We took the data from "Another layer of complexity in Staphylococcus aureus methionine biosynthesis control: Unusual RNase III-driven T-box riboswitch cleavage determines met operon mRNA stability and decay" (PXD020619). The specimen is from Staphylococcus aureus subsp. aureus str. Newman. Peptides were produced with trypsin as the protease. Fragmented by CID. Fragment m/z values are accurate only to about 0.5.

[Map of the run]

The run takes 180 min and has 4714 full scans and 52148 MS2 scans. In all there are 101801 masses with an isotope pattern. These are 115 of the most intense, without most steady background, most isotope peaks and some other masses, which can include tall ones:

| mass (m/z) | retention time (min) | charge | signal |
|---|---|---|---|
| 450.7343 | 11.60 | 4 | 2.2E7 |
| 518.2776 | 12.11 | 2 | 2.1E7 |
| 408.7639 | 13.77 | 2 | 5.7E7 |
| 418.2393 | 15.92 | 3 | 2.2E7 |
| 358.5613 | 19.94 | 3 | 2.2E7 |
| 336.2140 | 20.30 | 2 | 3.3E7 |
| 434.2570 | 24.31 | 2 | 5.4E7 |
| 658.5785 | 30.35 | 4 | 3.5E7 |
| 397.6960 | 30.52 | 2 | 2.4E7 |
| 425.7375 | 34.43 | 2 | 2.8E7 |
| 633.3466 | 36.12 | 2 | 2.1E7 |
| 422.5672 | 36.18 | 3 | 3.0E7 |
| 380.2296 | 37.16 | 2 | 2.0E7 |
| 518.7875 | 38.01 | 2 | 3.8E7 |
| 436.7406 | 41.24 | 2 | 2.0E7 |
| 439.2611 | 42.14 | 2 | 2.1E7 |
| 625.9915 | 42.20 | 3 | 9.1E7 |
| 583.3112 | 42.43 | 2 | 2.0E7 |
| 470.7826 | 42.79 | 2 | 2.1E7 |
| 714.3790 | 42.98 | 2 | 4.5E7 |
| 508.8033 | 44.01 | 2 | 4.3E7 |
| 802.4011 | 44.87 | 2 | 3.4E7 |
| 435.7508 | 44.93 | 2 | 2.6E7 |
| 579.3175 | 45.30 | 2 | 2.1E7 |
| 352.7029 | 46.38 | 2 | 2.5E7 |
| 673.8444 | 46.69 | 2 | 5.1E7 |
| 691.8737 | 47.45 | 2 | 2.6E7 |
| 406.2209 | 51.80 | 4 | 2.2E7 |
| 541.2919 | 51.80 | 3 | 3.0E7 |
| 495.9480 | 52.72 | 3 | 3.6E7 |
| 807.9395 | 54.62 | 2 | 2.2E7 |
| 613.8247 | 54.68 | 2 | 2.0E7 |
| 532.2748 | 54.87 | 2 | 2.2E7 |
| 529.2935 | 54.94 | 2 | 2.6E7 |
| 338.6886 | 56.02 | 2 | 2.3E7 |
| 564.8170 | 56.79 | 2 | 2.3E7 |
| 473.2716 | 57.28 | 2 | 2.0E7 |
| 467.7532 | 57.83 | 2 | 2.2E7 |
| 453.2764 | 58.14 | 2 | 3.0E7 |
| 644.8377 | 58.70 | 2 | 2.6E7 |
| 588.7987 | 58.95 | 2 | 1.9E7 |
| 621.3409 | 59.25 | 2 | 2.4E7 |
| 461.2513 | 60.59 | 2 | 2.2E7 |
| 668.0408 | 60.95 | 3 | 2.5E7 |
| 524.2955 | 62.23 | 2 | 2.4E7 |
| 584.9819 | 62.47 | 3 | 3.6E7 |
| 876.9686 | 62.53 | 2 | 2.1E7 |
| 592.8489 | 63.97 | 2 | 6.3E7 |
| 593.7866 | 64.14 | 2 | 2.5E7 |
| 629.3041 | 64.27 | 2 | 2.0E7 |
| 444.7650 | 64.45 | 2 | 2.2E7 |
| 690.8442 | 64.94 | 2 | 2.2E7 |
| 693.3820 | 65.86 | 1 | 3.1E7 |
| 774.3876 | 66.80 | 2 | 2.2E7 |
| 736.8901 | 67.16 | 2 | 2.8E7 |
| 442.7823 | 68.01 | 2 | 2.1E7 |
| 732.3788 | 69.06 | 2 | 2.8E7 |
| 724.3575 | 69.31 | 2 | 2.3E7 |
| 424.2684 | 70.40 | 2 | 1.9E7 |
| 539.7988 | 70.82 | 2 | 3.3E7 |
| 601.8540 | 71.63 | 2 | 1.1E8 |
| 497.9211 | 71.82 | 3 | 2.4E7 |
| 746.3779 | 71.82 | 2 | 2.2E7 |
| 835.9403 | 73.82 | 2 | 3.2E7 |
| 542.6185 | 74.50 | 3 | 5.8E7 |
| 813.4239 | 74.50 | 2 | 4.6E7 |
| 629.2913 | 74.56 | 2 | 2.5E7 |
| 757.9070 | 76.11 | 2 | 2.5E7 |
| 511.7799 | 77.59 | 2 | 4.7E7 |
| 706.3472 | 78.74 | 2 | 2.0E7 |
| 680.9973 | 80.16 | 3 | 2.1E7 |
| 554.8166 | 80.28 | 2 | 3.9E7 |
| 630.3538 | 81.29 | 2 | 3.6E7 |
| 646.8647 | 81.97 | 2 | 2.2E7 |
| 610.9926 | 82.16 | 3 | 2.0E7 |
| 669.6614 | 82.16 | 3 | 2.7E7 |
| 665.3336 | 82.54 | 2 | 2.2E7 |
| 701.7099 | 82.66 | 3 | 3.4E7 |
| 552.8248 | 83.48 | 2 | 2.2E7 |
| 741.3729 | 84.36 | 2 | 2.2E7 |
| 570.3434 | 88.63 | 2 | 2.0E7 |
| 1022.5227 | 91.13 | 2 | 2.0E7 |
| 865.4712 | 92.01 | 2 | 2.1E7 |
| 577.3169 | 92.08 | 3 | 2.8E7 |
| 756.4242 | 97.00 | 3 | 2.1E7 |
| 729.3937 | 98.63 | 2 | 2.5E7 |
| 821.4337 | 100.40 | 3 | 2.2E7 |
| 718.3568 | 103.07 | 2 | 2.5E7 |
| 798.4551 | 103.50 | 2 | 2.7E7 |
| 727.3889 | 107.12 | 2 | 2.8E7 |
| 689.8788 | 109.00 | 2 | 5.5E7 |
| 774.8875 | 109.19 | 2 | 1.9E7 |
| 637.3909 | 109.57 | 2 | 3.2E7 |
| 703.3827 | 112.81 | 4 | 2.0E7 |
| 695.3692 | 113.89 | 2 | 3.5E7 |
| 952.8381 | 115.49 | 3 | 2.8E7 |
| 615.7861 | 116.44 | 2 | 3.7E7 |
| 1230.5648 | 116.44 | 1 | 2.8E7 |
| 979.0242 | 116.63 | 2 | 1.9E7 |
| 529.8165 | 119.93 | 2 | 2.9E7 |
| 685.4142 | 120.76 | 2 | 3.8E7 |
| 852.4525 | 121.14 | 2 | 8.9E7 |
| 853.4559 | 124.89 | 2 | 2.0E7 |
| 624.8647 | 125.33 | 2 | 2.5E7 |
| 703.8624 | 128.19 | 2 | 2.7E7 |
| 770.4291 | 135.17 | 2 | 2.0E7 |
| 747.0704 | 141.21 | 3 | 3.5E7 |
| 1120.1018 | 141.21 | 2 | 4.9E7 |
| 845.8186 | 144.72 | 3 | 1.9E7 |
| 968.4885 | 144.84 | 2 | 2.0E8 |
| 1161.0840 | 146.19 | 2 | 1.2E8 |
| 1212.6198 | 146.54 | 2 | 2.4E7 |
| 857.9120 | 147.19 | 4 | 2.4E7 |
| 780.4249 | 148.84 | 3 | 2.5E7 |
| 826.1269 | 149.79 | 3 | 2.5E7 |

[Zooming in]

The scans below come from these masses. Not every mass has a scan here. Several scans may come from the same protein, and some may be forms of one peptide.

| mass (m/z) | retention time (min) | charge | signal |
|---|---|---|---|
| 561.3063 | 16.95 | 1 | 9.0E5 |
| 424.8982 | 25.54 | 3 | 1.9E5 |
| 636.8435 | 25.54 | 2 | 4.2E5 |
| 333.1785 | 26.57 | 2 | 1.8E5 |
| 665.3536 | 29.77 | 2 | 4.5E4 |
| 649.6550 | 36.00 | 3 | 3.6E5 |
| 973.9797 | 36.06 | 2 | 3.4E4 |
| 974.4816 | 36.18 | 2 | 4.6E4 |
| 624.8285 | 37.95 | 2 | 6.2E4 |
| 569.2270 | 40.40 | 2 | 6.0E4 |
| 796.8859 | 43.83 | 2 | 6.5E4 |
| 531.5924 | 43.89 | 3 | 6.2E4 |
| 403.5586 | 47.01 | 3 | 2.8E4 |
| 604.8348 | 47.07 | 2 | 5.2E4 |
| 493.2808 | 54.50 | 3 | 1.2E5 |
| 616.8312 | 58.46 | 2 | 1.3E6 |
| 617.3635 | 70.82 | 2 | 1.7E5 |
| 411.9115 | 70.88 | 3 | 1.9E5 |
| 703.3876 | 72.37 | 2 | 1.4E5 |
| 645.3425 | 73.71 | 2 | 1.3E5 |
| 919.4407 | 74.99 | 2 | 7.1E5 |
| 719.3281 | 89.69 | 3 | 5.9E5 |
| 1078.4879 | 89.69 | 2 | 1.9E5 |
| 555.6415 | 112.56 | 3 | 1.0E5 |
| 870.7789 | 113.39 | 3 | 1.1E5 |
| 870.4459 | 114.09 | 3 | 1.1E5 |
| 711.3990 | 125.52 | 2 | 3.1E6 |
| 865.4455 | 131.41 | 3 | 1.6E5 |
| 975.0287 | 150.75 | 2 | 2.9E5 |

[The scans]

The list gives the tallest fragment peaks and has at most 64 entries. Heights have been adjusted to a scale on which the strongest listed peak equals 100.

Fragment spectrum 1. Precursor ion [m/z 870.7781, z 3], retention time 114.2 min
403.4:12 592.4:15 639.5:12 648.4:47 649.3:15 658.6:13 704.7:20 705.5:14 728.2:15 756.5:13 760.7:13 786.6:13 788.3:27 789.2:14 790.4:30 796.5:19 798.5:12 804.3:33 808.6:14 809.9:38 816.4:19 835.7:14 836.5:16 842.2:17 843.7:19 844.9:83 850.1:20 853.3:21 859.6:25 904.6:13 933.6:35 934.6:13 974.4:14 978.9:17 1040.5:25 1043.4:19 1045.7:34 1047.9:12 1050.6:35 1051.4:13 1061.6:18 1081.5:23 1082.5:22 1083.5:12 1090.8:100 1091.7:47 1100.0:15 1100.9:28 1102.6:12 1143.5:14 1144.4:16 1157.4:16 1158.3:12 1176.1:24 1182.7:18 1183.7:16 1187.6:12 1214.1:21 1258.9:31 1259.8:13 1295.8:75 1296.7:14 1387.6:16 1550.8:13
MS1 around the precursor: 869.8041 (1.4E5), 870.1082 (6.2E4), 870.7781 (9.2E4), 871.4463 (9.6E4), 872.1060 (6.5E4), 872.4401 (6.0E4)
Peak labels: 1090.8 [y20++] | 1295.8 [y12+] | 648.4 [y12++] | 1176.1 [y22++] | 1081.5 [y10+] | 704.7 [y13++] | 796.5 [y7+] | 1182.7 [y11+] | 1183.7 [y11+ iso1] | 1296.7 [y12+ iso1] | 658.6 [b12++] | 756.5 [b14-H2O++] | 639.5 [y12-H2O++]
Putative IDs:
  LFGIPM(+15.99)GIKDNIITN(+0.98)GLETTC(+57.02)ASK (low, 45%)
  something unlisted (low, 55%)
Source protein: Glutamyl-tRNA(Gln) amidotransferase subunit A (gatA, A6QIC8), if the peptide is right

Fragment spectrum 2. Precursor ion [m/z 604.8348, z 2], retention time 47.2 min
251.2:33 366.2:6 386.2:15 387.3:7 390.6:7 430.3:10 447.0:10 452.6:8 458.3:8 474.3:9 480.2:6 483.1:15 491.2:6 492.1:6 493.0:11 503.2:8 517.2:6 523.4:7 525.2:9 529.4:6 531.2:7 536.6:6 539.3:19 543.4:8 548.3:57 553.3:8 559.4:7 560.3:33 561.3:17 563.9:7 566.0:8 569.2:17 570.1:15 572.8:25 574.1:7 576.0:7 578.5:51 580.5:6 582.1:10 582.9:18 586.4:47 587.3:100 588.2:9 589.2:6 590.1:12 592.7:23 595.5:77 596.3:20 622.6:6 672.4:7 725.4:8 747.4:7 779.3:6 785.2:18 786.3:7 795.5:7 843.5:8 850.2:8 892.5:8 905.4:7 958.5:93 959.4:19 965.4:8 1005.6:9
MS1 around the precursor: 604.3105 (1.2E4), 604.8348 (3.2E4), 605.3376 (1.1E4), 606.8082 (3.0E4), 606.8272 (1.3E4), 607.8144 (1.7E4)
Peak labels: 958.5 [y9+] | 595.5 [p-H2O++] | 548.3 [y10++] | 251.2 [b2+] | 959.4 [y9+ iso1] | 447.0 [b8++] | 430.3 [y4+] | 1005.6 [b9+] | 892.5 [b8+] | 843.5 [y8+] | 529.4 [y5+] | 366.2 [b3+] | 779.3 [b7+]
Putative IDs:
  LHN(+0.98)ENAVLIGK (high, 98%)
Source protein: Glutamyl-tRNA(Gln) amidotransferase subunit A (gatA, A6QIC8)

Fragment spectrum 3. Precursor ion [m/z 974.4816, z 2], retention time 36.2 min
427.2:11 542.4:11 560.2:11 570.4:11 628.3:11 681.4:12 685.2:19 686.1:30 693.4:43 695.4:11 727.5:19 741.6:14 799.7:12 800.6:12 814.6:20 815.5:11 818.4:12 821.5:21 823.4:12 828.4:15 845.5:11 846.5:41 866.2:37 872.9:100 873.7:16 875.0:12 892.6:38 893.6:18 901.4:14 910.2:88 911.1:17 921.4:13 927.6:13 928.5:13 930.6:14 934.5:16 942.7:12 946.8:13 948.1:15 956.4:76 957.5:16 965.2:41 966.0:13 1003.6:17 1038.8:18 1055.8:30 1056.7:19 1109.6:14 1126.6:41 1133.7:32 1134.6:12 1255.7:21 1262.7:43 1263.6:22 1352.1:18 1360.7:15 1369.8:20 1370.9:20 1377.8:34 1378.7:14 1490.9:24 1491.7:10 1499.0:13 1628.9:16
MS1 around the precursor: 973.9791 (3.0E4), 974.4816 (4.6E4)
Peak labels: 872.9 [b15++] | 910.2 [y16++] | 693.4 [y6+] | 1262.7 [y11+] | 965.2 [p-H2O++] | 1126.6 [b10+] | 892.6 [y8+] | 1377.8 [y12+] | 1133.7 [y10+] | 1055.8 [b9+] | 1490.9 [y13+] | 1263.6 [y11+ iso1] | 821.5 [y7+] | 1370.9 [b12+ iso1] | 1369.8 [b12+] | 814.6 [b7+] | 1056.7 [b9+ iso1] | 893.6 [y8+ iso1] | 1038.8 [b9-NH3+] | 1003.6 [y9-NH3+] | 1628.9 [b14+] | 1360.7 [y12-NH3+] | 1109.6 [b10-NH3+] | 1378.7 [y12+ iso1] | 927.6 [b8+] | 1134.6 [y10+ iso1] | 815.5 [b7+ iso1] | 570.4 [b5+] | 542.4 [a5+] | 1491.7 [y13+ iso1]
Putative IDs:
  KAQELDELQAKDQMDGK as its M+1 isotope (fairly high, 90%)
  KAQELDELQ(+0.98)AKDQMDGK (very low, 10%)
The 1 Da shift has two readings: isotope or deamidation.
Source protein: Glutamyl-tRNA(Gln) amidotransferase subunit A (gatA, A6QIC8)

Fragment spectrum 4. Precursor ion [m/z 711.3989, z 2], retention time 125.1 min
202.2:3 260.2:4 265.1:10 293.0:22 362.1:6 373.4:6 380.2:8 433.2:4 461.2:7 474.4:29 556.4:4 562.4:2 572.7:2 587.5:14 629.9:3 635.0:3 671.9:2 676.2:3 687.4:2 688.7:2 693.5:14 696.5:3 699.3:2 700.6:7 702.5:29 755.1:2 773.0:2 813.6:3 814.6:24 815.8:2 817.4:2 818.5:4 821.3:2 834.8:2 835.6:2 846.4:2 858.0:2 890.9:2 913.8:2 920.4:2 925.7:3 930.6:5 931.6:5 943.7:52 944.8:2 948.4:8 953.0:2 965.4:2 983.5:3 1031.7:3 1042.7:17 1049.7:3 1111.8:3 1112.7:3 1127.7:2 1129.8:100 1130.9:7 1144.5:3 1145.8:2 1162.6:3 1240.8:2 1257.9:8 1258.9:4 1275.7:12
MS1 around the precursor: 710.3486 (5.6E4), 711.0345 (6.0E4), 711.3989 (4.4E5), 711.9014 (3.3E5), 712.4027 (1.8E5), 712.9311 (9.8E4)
Peak labels: 1129.8 [y10+] | 943.7 [y8+] | 702.5 [p-H2O++] | 474.4 [y4+] | 814.6 [y7+] | 293.0 [b2+] | 1042.7 [y9+] | 587.5 [y5+] | 1275.7 [b11+] | 265.1 [a2+] | 948.4 [b8+] | 1257.9 [b11-H2O+] | 380.2 [b3+] | 461.2 [b4-H2O+] | 1130.9 [y10+ iso1] | 700.6 [y6+] | 362.1 [b3-H2O+] | 373.4 [y3+] | 930.6 [b8-H2O+] | 260.2 [y2+] | 818.5 [b7-NH3+] | 1112.7 [y10-NH3+] | 1049.7 [b9+] | 1031.7 [b9-H2O+] | 629.9 [y11++] | 925.7 [y8-H2O+] | 1111.8 [y10-H2O+] | 1162.6 [b10+] | 944.8 [y8+ iso1] | 815.8 [y7+ iso1] | 1240.8 [y11-H2O+]
Putative IDs:
  YESVENLLTLIK (high, 99%)
Source protein: Glutamyl-tRNA(Gln) amidotransferase subunit A (gatA, A6QIC8)

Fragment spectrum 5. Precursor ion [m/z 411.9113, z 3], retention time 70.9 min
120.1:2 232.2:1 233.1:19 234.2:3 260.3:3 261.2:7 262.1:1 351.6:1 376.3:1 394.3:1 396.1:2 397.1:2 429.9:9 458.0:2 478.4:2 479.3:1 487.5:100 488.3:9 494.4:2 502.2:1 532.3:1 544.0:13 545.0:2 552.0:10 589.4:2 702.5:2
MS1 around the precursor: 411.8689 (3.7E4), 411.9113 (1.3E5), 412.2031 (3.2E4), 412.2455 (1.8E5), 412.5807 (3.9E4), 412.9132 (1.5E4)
Peak labels: 487.5 [y9++] | 233.1 [a2+] | 544.0 [y10++] | 429.9 [y8++] | 261.2 [b2+] | 478.4 [y9-H2O++] | 702.5 [y6+] | 589.4 [y5+] | 532.3 [b5+]
Putative IDs:
  FIN(+0.98)GVLSNIKK (high, 98%)
Source protein: Transcription antitermination protein NusB (nusB, A6QH69)

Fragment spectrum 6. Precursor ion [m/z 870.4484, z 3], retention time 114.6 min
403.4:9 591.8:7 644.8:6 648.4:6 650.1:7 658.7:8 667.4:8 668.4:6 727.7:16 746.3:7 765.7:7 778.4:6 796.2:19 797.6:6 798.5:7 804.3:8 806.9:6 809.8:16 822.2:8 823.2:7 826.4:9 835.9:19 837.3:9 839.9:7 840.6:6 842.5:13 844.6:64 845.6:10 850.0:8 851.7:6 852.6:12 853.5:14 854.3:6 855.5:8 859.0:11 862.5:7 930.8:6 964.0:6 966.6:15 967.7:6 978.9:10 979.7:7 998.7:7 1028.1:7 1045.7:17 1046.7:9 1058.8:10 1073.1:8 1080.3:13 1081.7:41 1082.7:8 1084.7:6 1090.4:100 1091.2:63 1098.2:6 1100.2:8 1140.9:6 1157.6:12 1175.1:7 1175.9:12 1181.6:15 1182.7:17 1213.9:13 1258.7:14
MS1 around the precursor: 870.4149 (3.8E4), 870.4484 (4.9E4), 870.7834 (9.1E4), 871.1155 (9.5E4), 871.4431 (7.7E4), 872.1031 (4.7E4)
Peak labels: 1090.4 [y20++] | 796.2 [y7+] | 966.6 [y9+] | 1181.6 [y11+] | 403.4 [a4+] | 1073.1 [b20++] | 667.4 [y6+] | 658.7 [b12++] | 765.7 [b14++] | 1175.1 [y22++] | 967.7 [y9+ iso1]
Putative IDs:
  LFGIPM(+15.99)GIKDNIITNGLETTC(+57.02)ASK (fairly high, 90%)
Source protein: Glutamyl-tRNA(Gln) amidotransferase subunit A (gatA, A6QIC8)

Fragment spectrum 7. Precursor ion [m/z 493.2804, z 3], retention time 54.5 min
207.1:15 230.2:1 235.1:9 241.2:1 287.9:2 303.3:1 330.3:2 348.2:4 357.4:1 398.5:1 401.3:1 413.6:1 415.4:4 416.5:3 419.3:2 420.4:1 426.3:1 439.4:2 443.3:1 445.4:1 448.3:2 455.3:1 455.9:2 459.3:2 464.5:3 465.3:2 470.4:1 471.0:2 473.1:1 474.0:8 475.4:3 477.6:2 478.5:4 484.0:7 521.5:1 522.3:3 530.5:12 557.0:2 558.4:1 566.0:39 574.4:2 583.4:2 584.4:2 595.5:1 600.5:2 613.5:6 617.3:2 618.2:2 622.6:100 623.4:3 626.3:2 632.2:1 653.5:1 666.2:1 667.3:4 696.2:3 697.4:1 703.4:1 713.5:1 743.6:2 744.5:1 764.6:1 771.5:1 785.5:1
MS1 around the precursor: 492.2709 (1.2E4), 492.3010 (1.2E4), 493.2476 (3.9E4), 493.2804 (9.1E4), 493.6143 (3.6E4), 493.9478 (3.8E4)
Peak labels: 622.6 [y11++] | 566.0 [y10++] | 207.1 [a2+] | 530.5 [y9++] | 235.1 [b2+] | 474.0 [y8++] | 348.2 [b3+] | 696.2 [y12++] | 574.4 [y5+] | 459.3 [y4+]
Putative IDs:
  SFLALDKEN(+0.98)AIKK (high, 98%)
Source protein: Glutamyl-tRNA(Gln) amidotransferase subunit A (gatA, A6QIC8)

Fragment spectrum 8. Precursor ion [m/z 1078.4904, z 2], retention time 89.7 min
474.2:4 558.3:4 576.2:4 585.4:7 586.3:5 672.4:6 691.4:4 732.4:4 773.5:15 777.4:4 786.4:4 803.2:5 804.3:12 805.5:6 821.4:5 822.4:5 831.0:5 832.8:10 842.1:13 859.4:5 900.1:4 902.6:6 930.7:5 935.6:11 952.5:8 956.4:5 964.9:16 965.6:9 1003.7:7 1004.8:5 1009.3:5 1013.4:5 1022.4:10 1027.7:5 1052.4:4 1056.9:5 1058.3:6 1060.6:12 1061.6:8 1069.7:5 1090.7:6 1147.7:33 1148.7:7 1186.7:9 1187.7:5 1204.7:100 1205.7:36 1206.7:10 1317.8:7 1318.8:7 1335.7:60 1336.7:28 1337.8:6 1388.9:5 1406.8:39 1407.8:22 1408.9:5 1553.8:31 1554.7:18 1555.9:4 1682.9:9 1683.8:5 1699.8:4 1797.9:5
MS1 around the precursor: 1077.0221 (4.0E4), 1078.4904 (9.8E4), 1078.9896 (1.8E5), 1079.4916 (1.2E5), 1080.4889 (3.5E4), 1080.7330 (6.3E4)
Peak labels: 1204.7 [y11+] | 1335.7 [y12+] | 1406.8 [y13+] | 1205.7 [y11+ iso1] | 1147.7 [y10+] | 1553.8 [y14+] | 1336.7 [y12+ iso1] | 1407.8 [y13+ iso1] | 964.9 [y17++] | 773.5 [y6+] | 842.1 [y15++] | 804.3 [b7-NH3+] | 935.6 [b8-NH3+] | 1022.4 [y18++] | 1682.9 [y15+] | 1186.7 [y11-H2O+] | 952.5 [b8+] | 1003.7 [y8+] | 1317.8 [y12-H2O+] | 1148.7 [y10+ iso1] | 672.4 [y5+] | 1090.7 [y9+] | 902.6 [y7+] | 805.5 [b7-NH3+ iso1] | 1069.7 [p-H2O++] | 1388.9 [y13-H2O+] | 1004.8 [y8+ iso1] | 1797.9 [y16+] | 1683.8 [y15+ iso1] | 821.4 [b7+] | 474.2 [b4+] | 732.4 [b6-H2O+]
Putative IDs:
  LNMDEFAMGGSTETSYFKK (high, 99%)
Source protein: Glutamyl-tRNA(Gln) amidotransferase subunit A (gatA, A6QIC8)

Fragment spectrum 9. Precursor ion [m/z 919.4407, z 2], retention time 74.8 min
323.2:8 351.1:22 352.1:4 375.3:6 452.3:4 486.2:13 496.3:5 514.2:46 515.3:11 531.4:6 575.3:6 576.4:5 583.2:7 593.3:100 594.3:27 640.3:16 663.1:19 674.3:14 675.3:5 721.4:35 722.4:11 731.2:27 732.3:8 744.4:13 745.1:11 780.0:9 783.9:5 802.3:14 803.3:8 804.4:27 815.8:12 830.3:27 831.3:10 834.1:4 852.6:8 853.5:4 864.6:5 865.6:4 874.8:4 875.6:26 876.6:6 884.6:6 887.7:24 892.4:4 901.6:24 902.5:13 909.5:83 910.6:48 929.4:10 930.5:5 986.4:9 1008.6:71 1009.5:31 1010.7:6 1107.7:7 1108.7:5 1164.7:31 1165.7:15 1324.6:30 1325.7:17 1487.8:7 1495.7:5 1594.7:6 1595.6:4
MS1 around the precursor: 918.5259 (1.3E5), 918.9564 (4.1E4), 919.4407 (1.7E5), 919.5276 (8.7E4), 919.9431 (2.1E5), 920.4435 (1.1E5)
Peak labels: 593.3 [y5+] | 909.5 [y8+] | 1008.6 [y9+] | 514.2 [b5+] | 721.4 [y6+] | 1009.5 [y9+ iso1] | 1164.7 [y11+] | 1324.6 [y12+] | 594.3 [y5+ iso1] | 731.2 [b7+] | 830.3 [b8+] | 351.1 [b4+] | 663.1 [y12++ or b13-H2O++] | 1325.7 [y12+ iso1] | 1165.7 [y11+ iso1] | 674.3 [b6+] | 744.4 [y13++] | 486.2 [a5+] | 722.4 [y6+ iso1] | 515.3 [b5+ iso1] | 929.4 [b9+] | 831.3 [b8+ iso1] | 986.4 [b10+] | 780.0 [y14++] | 852.6 [y7+] | 323.2 [a4+] | 732.3 [b7+ iso1] | 1487.8 [y13+] | 575.3 [y5-H2O+] | 675.3 [b6+ iso1] | 930.5 [b9+ iso1] | 892.4 [y8-NH3+] | 853.5 [y7+ iso1] | 352.1 [b4+ iso1]
Putative IDs:
  (-17.03)-QPAAYC(+57.02)GVVGMKPTYGR (high, 99%)
Source protein: Glutamyl-tRNA(Gln) amidotransferase subunit A (gatA, A6QIC8)

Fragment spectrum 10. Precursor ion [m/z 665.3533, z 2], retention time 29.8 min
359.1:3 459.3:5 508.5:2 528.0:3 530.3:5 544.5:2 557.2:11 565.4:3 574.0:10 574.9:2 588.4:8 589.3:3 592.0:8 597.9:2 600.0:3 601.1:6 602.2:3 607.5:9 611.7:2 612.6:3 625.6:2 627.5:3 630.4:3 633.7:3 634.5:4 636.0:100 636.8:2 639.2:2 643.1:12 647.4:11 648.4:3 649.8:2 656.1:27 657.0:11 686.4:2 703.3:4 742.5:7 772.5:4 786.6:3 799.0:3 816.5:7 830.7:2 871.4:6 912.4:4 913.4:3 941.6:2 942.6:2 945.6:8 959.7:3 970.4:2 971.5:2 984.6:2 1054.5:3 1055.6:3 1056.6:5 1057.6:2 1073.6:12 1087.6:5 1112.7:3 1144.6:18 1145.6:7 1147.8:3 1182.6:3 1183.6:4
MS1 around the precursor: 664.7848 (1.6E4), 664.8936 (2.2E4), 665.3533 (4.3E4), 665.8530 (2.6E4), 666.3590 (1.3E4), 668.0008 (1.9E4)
Peak labels: 656.1 [p-H2O++] | 1144.6 [y10+] | 1073.6 [y9+] | 588.4 [y5+] | 945.6 [y8+] | 742.5 [b6+] | 1145.6 [y10+ iso1] | 816.5 [y7+] | 871.4 [b7+] | 459.3 [y4+] | 1056.6 [y9-NH3+] | 1183.6 [b10+] | 703.3 [y6+] | 589.3 [y5+ iso1] | 1055.6 [y9-H2O+] | 627.5 [b5+] | 984.6 [b8+] | 686.4 [y6-NH3+] | 1057.6 [y9-NH3+ iso1]
Putative IDs:
  K(+57.02)AQELDELQAK (low, 40%)
  (+57.02)-KAQELDELQAK (very low, 35%)
  something unlisted (very low, 25%)
Positional isomers that this scan does not fully resolve.
Source protein: Glutamyl-tRNA(Gln) amidotransferase subunit A (gatA, A6QIC8), if the peptide is right

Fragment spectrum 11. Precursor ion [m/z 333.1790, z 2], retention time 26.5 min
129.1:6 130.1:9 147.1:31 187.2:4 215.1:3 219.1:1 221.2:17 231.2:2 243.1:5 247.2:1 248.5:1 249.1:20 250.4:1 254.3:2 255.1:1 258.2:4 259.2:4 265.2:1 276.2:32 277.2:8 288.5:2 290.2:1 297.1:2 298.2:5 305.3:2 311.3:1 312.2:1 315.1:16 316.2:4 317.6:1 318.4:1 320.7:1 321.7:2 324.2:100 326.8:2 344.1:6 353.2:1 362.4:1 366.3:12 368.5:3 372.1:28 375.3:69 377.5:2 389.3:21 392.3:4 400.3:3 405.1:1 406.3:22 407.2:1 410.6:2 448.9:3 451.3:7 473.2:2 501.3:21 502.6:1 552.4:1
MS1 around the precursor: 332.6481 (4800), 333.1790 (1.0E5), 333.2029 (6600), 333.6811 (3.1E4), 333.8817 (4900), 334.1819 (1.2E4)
Peak labels: none made
Putative IDs: no confident match

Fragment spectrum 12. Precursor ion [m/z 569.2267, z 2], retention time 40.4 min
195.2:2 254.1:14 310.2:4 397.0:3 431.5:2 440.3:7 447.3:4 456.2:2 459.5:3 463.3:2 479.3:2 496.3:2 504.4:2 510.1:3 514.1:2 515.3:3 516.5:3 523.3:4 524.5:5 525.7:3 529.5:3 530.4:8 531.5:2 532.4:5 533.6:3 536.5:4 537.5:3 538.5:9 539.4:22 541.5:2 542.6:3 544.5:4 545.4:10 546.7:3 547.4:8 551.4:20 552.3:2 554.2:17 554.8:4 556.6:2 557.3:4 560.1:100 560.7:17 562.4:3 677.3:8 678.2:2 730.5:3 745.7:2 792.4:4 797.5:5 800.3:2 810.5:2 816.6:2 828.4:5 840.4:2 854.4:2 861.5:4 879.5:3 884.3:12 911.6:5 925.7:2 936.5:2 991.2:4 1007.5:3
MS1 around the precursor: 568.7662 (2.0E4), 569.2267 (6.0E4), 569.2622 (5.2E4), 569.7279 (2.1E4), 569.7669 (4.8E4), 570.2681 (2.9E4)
Peak labels: 560.1 [p-H2O++] | 545.4 [y4-NH3+] | 677.3 [y5+] | 828.4 [b7+] | 792.4 [y6+] | 991.2 [b8+] | 447.3 [y3+] | 310.2 [y2+] | 562.4 [y4+] | 879.5 [y7+] | 678.2 [y5+ iso1]
Putative IDs:
  (-17.03)-QFSDDDHYK (high, 99%)
Source protein: Transcription antitermination protein NusB (nusB, A6QH69)

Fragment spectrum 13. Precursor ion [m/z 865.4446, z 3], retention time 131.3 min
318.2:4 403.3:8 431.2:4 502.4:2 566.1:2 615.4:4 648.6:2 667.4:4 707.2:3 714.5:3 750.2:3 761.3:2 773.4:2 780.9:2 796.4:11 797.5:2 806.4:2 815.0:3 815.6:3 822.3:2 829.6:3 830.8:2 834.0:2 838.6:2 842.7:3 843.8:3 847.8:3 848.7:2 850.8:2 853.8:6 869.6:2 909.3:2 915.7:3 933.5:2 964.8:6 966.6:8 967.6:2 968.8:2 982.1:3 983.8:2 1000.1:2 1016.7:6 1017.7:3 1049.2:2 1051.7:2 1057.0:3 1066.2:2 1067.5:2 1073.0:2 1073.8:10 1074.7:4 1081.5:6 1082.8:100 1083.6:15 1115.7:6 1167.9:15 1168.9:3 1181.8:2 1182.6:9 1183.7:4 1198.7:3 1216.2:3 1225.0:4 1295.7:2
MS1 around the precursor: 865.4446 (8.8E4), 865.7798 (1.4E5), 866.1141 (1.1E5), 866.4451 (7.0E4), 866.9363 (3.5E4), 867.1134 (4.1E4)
Against scan 6, this peptide measures about 15.01 Da lighter. The peaks in common include scan 6's y6+, y7+ and y9+. Shifted by that mass, divided by the ion's charge: scan 6's y20++ to 1082.8, y22++ to 1167.9.
Peak labels: 1082.8 [y20++] | 1167.9 [y22++] | 796.4 [y7+] | 1073.8 [y20-H2O++] | 1182.6 [y11+] | 966.6 [y9+] | 964.8 [b18++] | 1081.5 [y10+] | 667.4 [y6+] | 1183.7 [y11+ iso1] | 318.2 [b3+] | 707.2 [b13++] | 829.6 [b8+] | 815.0 [b15++] | 968.8 [y18++] | 797.5 [y7+ iso1] | 967.6 [y9+ iso1] | 1295.7 [y12+]
Putative IDs:
  LFGIPMGIKDNIITN(+0.98)GLETTC(+57.02)ASK (high, 98%)
Source protein: Glutamyl-tRNA(Gln) amidotransferase subunit A (gatA, A6QIC8)

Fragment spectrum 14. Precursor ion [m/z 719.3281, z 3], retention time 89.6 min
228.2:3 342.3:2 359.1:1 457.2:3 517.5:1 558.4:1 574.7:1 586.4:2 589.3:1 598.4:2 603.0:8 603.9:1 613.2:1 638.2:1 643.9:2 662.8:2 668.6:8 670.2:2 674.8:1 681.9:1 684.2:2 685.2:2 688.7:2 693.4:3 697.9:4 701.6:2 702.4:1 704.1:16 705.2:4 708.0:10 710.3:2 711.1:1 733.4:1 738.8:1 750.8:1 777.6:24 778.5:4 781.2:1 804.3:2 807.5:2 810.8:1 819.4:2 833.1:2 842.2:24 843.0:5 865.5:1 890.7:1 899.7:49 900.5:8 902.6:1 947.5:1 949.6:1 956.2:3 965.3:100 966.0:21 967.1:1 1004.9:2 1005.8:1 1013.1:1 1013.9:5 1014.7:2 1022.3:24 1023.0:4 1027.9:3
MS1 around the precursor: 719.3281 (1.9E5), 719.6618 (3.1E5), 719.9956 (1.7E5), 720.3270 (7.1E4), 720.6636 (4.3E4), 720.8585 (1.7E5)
Same neutral mass as scan 8, at another charge and at about the same time. Recurring here: scan 8's y15++, y17++ and y18++.
Peak labels: 965.3 [y17++] | 899.7 [y16++] | 842.2 [y15++] | 1022.3 [y18++] | 777.6 [y14++ or b15-H2O++] | 704.1 [y13++] | 668.6 [y12++] | 228.2 [b2+] | 457.2 [b4-NH3+] | 804.3 [b7-NH3+]
Putative IDs:
  LNMDEFAMGGSTETSYFKK (high, 99%)
Source protein: Glutamyl-tRNA(Gln) amidotransferase subunit A (gatA, A6QIC8)

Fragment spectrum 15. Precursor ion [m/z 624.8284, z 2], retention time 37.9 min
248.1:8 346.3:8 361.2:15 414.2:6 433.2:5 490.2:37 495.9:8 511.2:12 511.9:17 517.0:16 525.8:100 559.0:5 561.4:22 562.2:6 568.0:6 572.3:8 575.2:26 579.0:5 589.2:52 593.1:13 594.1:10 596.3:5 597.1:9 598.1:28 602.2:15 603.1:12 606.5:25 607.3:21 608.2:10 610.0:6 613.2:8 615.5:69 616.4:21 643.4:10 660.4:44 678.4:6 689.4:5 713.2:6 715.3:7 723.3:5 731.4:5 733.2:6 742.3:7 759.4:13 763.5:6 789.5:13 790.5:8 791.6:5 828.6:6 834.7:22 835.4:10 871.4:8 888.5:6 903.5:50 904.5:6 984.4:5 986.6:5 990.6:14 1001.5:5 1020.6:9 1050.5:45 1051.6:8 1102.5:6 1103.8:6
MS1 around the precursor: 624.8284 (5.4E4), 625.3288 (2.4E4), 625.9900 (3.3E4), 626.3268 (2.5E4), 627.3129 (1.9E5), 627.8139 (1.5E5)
Peak labels: 525.8 [y9++] | 615.5 [p-H2O++] | 589.2 [y5+ or b5+] | 903.5 [y8+] | 1050.5 [y9+] | 660.4 [y6+] | 490.2 [y4+] | 575.2 [y10++] | 517.0 [y9-H2O++] | 361.2 [y3+] | 789.5 [y7+] | 759.4 [b7+] | 643.4 [y6-NH3+ or b6-NH3+] | 790.5 [y7+ iso1] | 248.1 [y2+] | 1051.6 [y9+ iso1] | 346.3 [b3+] | 871.4 [b8-NH3+] | 742.3 [b7-NH3+] | 888.5 [b8+] | 904.5 [y8+ iso1] | 1102.5 [b10+] | 1001.5 [b9+] | 731.4 [a7+] | 984.4 [b9-NH3+]
Putative IDs:
  VVM(+15.99)NEAVELTK (high, 99%)
Source protein: Transcription antitermination protein NusB (nusB, A6QH69)

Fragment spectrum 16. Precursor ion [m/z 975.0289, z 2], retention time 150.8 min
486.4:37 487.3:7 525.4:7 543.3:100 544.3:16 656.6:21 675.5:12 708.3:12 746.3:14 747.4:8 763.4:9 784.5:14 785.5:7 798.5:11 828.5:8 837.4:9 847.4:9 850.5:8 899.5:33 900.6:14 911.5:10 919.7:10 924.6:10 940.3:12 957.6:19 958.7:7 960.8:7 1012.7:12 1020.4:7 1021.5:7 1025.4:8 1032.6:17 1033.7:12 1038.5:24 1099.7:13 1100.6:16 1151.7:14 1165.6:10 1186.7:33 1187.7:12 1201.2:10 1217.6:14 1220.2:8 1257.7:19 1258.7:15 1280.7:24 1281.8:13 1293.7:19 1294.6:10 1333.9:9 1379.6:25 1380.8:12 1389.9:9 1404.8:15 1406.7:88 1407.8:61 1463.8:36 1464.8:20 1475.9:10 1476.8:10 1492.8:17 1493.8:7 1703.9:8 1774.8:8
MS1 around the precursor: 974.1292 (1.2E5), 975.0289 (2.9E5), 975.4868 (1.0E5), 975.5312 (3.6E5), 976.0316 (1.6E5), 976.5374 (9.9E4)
Peak labels: 543.3 [y5+] | 1406.7 [b13+] | 1407.8 [b13+ iso1] | 486.4 [y4+] | 1463.8 [b14+] | 899.5 [y8+] | 1186.7 [y11+] | 656.6 [y6+] | 1464.8 [b14+ iso1] | 1257.7 [y12+] | 1293.7 [b12+] | 1032.6 [b10-H2O+] | 544.3 [y5+ iso1] | 1404.8 [y13+] | 1258.7 [y12+ iso1] | 784.5 [y7+] | 900.6 [y8+ iso1] | 1099.7 [y10+] | 1012.7 [y9+] | 1033.7 [b10-H2O+ iso1] | 1187.7 [y11+ iso1] | 1475.9 [y14+] | 1476.8 [y14+ iso1] | 1294.6 [b12+ iso1] | 1165.6 [b11+] | 763.4 [b7+] | 850.5 [b8+] | 1774.8 [b17+] | 785.5 [y7+ iso1] | 487.3 [y4+ iso1] | 525.4 [y5-H2O+]
Putative IDs:
  (+57.02)-FGLVAFASSLDQIGPLTR (medium, 70%)
  something unlisted (very low, 30%)
Source protein: Glutamyl-tRNA(Gln) amidotransferase subunit A (gatA, A6QIC8), if the peptide is right

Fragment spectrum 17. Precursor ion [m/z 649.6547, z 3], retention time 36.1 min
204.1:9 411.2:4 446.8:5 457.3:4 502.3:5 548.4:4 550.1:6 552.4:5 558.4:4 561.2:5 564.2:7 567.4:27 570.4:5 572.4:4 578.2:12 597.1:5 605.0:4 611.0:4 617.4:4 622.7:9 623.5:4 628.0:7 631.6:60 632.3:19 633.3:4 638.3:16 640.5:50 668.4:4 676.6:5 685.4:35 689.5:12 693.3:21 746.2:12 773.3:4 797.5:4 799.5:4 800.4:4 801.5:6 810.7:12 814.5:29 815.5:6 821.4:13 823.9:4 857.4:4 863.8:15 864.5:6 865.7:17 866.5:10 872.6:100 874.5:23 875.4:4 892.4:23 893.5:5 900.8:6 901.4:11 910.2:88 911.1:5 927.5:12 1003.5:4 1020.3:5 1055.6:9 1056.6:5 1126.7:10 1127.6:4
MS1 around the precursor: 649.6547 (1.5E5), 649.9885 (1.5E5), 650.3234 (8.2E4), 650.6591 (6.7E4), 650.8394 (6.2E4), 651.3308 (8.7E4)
Peak labels: 872.6 [b15++] | 910.2 [y16++] | 631.6 [y11++] | 685.4 [b6+ or b12++] | 814.5 [b7+] | 567.4 [y10++] | 892.4 [y8+] | 874.5 [y15++] | 693.3 [y6+] | 821.4 [y7+] | 927.5 [b8+] | 689.5 [y12++] | 746.2 [y13++] | 578.2 [y5+] | 810.7 [y14++] | 1126.7 [b10+] | 1055.6 [b9+] | 204.1 [y2+] | 628.0 [b11++] | 815.5 [b7+ iso1] | 570.4 [b5+] | 893.5 [y8+ iso1] | 1056.6 [b9+ iso1] | 446.8 [y8++] | 552.4 [b5-H2O+] | 411.2 [y7++] | 1003.5 [y9-NH3+] | 457.3 [b4+] | 1127.6 [b10+ iso1] | 668.4 [b6-NH3+] | 558.4 [y10-H2O++]
Putative IDs:
  KAQELDELQAKDQMDGK (high, 99%)
Source protein: Glutamyl-tRNA(Gln) amidotransferase subunit A (gatA, A6QIC8)

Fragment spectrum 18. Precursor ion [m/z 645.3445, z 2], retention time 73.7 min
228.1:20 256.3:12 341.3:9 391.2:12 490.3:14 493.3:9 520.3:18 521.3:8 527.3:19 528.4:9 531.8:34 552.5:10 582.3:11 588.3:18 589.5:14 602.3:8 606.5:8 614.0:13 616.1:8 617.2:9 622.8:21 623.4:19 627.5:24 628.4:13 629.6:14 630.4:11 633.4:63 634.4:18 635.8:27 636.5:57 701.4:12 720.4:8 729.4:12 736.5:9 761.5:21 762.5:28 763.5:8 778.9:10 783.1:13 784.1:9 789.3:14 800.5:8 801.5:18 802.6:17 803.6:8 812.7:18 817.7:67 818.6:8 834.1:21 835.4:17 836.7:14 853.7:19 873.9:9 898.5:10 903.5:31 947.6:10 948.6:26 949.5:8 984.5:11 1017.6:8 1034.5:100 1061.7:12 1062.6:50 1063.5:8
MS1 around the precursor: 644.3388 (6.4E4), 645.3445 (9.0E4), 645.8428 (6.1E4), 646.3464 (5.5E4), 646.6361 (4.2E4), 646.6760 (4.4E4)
Peak labels: 1034.5 [y9+] | 636.5 [p-H2O++] | 903.5 [y8+] | 228.1 [a2+] | 789.3 [y7+] | 490.3 [y4+] | 256.3 [b2+] | 701.4 [b6+] | 800.5 [b7+]
Putative IDs:
  (+57.02)-VVMNEAVELTK (low, 50%)
  something unlisted (low, 50%)
Source protein: Transcription antitermination protein NusB (nusB, A6QH69), if the peptide is right

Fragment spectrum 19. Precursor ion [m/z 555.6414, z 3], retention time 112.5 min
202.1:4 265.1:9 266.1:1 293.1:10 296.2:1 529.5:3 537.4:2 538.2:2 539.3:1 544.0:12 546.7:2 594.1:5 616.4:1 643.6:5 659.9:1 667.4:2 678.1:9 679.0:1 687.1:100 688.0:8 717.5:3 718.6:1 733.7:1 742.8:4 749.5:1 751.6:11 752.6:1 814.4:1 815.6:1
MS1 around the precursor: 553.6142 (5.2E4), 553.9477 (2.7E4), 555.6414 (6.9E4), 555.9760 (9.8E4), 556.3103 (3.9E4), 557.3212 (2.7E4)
Compared with scan 4, the neutral mass is about 243.12 Da heavier. Shared peaks include that scan's b2+. Shifted by that mass, divided by the ion's charge: scan 4's y4+ to 717.5 (y6+ here), y11++ to 751.6 (y13++ here).
Peak labels: 687.1 [y12++] | 751.6 [y13++] | 293.1 [b2+] | 678.1 [y12-H2O++] | 265.1 [a2+] | 643.6 [y11++] | 594.1 [y10++] | 529.5 [y9++] | 717.5 [y6+] | 718.6 [y6+ iso1]
Putative IDs:
  YESVENLLTLIKDK (high, 99%)
Source protein: Glutamyl-tRNA(Gln) amidotransferase subunit A (gatA, A6QIC8)

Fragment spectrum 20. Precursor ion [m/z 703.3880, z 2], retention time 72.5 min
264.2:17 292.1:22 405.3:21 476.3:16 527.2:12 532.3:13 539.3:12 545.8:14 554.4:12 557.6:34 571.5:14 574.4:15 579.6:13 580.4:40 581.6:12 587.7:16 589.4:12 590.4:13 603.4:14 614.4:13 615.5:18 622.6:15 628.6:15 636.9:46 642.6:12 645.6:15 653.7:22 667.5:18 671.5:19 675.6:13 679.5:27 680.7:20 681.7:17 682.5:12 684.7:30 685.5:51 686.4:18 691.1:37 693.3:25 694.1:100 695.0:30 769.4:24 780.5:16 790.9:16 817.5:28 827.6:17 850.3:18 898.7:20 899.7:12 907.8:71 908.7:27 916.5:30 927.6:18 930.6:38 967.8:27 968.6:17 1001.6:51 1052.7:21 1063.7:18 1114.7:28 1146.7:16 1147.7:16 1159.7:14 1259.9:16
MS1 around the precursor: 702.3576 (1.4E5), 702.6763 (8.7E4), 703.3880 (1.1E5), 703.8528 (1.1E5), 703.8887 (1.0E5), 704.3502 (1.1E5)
Peak labels: 694.1 [p-H2O++] | 1001.6 [y9+] | 930.6 [y8+] | 817.5 [y7+] | 1114.7 [y10+] | 292.1 [b2+] | 405.3 [b3+] | 264.2 [a2+] | 1259.9 [b11+] | 1146.7 [b10+] | 476.3 [b4+] | 574.4 [y5+] | 589.4 [b5+]
Putative IDs:
  (+57.02)-SFLALDKENAIK (low, 55%)
  something unlisted (low, 45%)
Source protein: Glutamyl-tRNA(Gln) amidotransferase subunit A (gatA, A6QIC8), if the peptide is right

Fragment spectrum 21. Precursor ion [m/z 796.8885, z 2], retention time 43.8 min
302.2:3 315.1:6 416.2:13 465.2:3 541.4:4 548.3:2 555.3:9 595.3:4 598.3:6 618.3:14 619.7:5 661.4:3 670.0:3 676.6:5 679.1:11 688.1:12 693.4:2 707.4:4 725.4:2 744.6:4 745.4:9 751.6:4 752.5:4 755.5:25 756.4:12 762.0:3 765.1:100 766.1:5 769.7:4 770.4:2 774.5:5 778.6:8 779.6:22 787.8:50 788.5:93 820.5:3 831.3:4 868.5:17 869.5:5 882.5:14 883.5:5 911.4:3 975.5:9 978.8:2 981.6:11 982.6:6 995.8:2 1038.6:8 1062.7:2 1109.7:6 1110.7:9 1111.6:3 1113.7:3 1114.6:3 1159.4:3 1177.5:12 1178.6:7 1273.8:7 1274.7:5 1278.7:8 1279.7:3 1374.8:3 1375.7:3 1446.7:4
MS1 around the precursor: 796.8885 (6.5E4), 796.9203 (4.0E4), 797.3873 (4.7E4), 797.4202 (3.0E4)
Peak labels: 787.8 [p-H2O++] | 755.5 [y7+] | 868.5 [y8+] | 618.3 [y6+] | 416.2 [y4+] | 756.4 [y7+ iso1] | 1177.5 [b10+] | 688.1 [y12++] | 981.6 [y9+] | 679.1 [y12-H2O++] | 1110.7 [y10+] | 975.5 [b8+] | 1278.7 [b11+] | 1273.8 [y11+] | 1178.6 [b10+ iso1] | 315.1 [y3+] | 982.6 [y9+ iso1] | 869.5 [y8+ iso1] | 1274.7 [y11+ iso1] | 707.4 [b6-H2O+] | 1446.7 [b13+] | 1111.6 [y10+ iso1] | 1374.8 [y12+] | 820.5 [b7-H2O+] | 465.2 [b4-H2O+] | 1279.7 [b11+ iso1] | 302.2 [b3-H2O+] | 1062.7 [b9+] | 725.4 [b6+]
Putative IDs:
  M(+15.99)ATYEILHSDTPAK (high, 99%)
Source protein: Transcription antitermination protein NusB (nusB, A6QH69)

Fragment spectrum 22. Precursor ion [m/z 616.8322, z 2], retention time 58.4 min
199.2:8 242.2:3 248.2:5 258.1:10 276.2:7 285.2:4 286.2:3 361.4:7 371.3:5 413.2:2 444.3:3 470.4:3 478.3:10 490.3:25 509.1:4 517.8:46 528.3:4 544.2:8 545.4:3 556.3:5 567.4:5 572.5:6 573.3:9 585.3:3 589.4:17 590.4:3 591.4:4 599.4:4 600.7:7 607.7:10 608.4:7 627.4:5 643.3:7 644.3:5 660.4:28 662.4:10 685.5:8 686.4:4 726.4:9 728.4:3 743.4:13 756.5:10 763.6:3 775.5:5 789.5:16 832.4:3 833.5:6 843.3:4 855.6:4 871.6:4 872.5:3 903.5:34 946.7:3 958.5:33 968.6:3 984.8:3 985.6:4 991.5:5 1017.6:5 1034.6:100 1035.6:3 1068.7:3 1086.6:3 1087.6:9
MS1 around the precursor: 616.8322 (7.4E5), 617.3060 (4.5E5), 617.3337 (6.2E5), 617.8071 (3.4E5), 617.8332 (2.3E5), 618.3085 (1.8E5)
Against scan 15, the neutral mass is about 15.99 Da lighter. Shared peaks include scan 15's y2+, y3+, y4+, y6+, y7+ and y8+. Shifted by that mass, divided by the ion's charge: scan 15's b7+ to 743.4, b9+ to 985.6, b10+ to 1086.6, y9+ to 1034.6, y9++ to 517.8.
Peak labels: 1034.6 [y9+] | 517.8 [y9++] | 903.5 [y8+] | 660.4 [y6+] | 490.3 [y4+] | 589.4 [y5+] | 789.5 [y7+] | 743.4 [b7+] | 607.7 [p-H2O++] | 726.4 [b7-NH3+] | 573.3 [b5+] | 199.2 [b2+] | 361.4 [y3+] | 627.4 [b6-NH3+] | 1017.6 [y9-NH3+] | 644.3 [b6+] | 556.3 [b5-NH3+] | 248.2 [y2+] | 985.6 [b9+] | 1035.6 [y9+ iso1] | 1086.6 [b10+] | 590.4 [y5+ iso1] | 1068.7 [b10-H2O+] | 444.3 [b4+]
Putative IDs:
  VVMNEAVELTK (high, 99%)
Source protein: Transcription antitermination protein NusB (nusB, A6QH69)

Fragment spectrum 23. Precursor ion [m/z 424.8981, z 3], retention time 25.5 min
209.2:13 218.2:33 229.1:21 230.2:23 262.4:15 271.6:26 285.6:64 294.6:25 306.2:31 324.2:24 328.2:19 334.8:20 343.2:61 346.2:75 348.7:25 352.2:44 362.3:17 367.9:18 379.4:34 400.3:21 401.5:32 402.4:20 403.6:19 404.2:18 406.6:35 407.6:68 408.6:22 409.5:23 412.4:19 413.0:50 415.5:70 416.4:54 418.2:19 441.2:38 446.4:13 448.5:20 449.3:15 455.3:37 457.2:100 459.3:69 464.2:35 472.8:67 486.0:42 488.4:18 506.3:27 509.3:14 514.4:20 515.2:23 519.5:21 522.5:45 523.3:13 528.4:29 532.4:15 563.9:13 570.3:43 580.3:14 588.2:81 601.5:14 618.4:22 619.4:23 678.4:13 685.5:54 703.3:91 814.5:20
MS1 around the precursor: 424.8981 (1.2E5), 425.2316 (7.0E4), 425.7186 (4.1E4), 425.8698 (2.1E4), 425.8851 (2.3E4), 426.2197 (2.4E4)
Relative to scan 17, the neutral mass is about 674.27 Da lighter. Recurring here: scan 17's b4+, b5+ and b7+. Moved by the same mass, divided by the ion's charge: that scan's y8+ to 218.2 (y2+ here), y10++ to 230.2 (y4++ here), y11++ to 294.6 (y5++ here), y12++ to 352.2 (y6++ here).
Peak labels: 457.2 [b4+] | 703.3 [y6+] | 346.2 [y3+] | 459.3 [y4+] | 407.6 [b7++] | 285.6 [b5++] | 343.2 [b6++] | 352.2 [y6++] | 570.3 [b5+] | 441.2 [y4-H2O+] | 464.2 [b8++] | 218.2 [y2+] | 528.4 [b9++ or y9-H2O++] | 294.6 [y5++] | 230.2 [y4++] | 229.1 [b4++] | 814.5 [b7+] | 328.2 [b3+] | 563.9 [b10++ or y10-H2O++]
Putative IDs:
  KAQELDELQAK (high, 99%)
Source protein: Glutamyl-tRNA(Gln) amidotransferase subunit A (gatA, A6QIC8)

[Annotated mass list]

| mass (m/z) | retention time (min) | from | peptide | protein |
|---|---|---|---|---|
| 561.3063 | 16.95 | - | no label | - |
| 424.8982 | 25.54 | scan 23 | KAQELDELQAK | gatA |
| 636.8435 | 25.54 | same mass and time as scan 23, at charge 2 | KAQELDELQAK | gatA |
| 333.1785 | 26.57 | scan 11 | no label | - |
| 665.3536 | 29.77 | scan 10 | K(+57.02)AQELDELQAK (only a guess) | gatA, if the peptide is right |
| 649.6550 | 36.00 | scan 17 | KAQELDELQAKDQMDGK | gatA |
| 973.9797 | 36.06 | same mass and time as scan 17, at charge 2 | KAQELDELQAKDQMDGK | gatA |
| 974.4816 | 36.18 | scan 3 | KAQELDELQAKDQMDGK as its M+1 isotope | gatA |
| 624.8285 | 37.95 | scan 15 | VVM(+15.99)NEAVELTK | nusB |
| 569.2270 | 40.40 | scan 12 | (-17.03)-QFSDDDHYK | nusB |
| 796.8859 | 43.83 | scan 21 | M(+15.99)ATYEILHSDTPAK | nusB |
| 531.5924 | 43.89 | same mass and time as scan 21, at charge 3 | M(+15.99)ATYEILHSDTPAK | nusB |
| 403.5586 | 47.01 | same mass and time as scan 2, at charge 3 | LHN(+0.98)ENAVLIGK | gatA |
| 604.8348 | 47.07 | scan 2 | LHN(+0.98)ENAVLIGK | gatA |
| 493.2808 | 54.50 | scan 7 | SFLALDKEN(+0.98)AIKK | gatA |
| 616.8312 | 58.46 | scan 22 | VVMNEAVELTK | nusB |
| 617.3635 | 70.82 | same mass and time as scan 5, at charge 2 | FIN(+0.98)GVLSNIKK | nusB |
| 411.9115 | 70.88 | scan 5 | FIN(+0.98)GVLSNIKK | nusB |
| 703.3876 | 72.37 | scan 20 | (+57.02)-SFLALDKENAIK (uncertain) | gatA, if the peptide is right |
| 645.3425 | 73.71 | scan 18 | (+57.02)-VVMNEAVELTK (only a guess) | nusB, if the peptide is right |
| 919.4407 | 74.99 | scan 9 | (-17.03)-QPAAYC(+57.02)GVVGMKPTYGR | gatA |
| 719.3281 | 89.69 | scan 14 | LNMDEFAMGGSTETSYFKK | gatA |
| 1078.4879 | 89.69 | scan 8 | LNMDEFAMGGSTETSYFKK | gatA |
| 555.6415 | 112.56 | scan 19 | YESVENLLTLIKDK | gatA |
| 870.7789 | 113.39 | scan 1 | LFGIPM(+15.99)GIKDNIITN(+0.98)GLETTC(+57.02)ASK (only a guess) | gatA, if the peptide is right |
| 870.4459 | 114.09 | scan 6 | LFGIPM(+15.99)GIKDNIITNGLETTC(+57.02)ASK | gatA |
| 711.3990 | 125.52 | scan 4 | YESVENLLTLIK | gatA |
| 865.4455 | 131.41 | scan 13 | LFGIPMGIKDNIITN(+0.98)GLETTC(+57.02)ASK | gatA |
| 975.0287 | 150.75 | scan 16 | (+57.02)-FGLVAFASSLDQIGPLTR (uncertain) | gatA, if the peptide is right |

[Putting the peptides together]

- Scans 2, 3, 4, 6, 7, 8, 9, 13, 14, 17, 19 and 23: 9 peptides of Glutamyl-tRNA(Gln) amidotransferase subunit A (gatA, A6QIC8). These scans cover residues 5-18, 42-94, 111-140 and 181-197 of its 485 residues. Scans 1, 10, 16 and 20 may belong here too.
- Scans 5, 12, 15, 21 and 22: 4 peptides of Transcription antitermination protein NusB (nusB, A6QH69). These scans cover residues 85-129 of its 129 residues. Scan 18 may belong here too.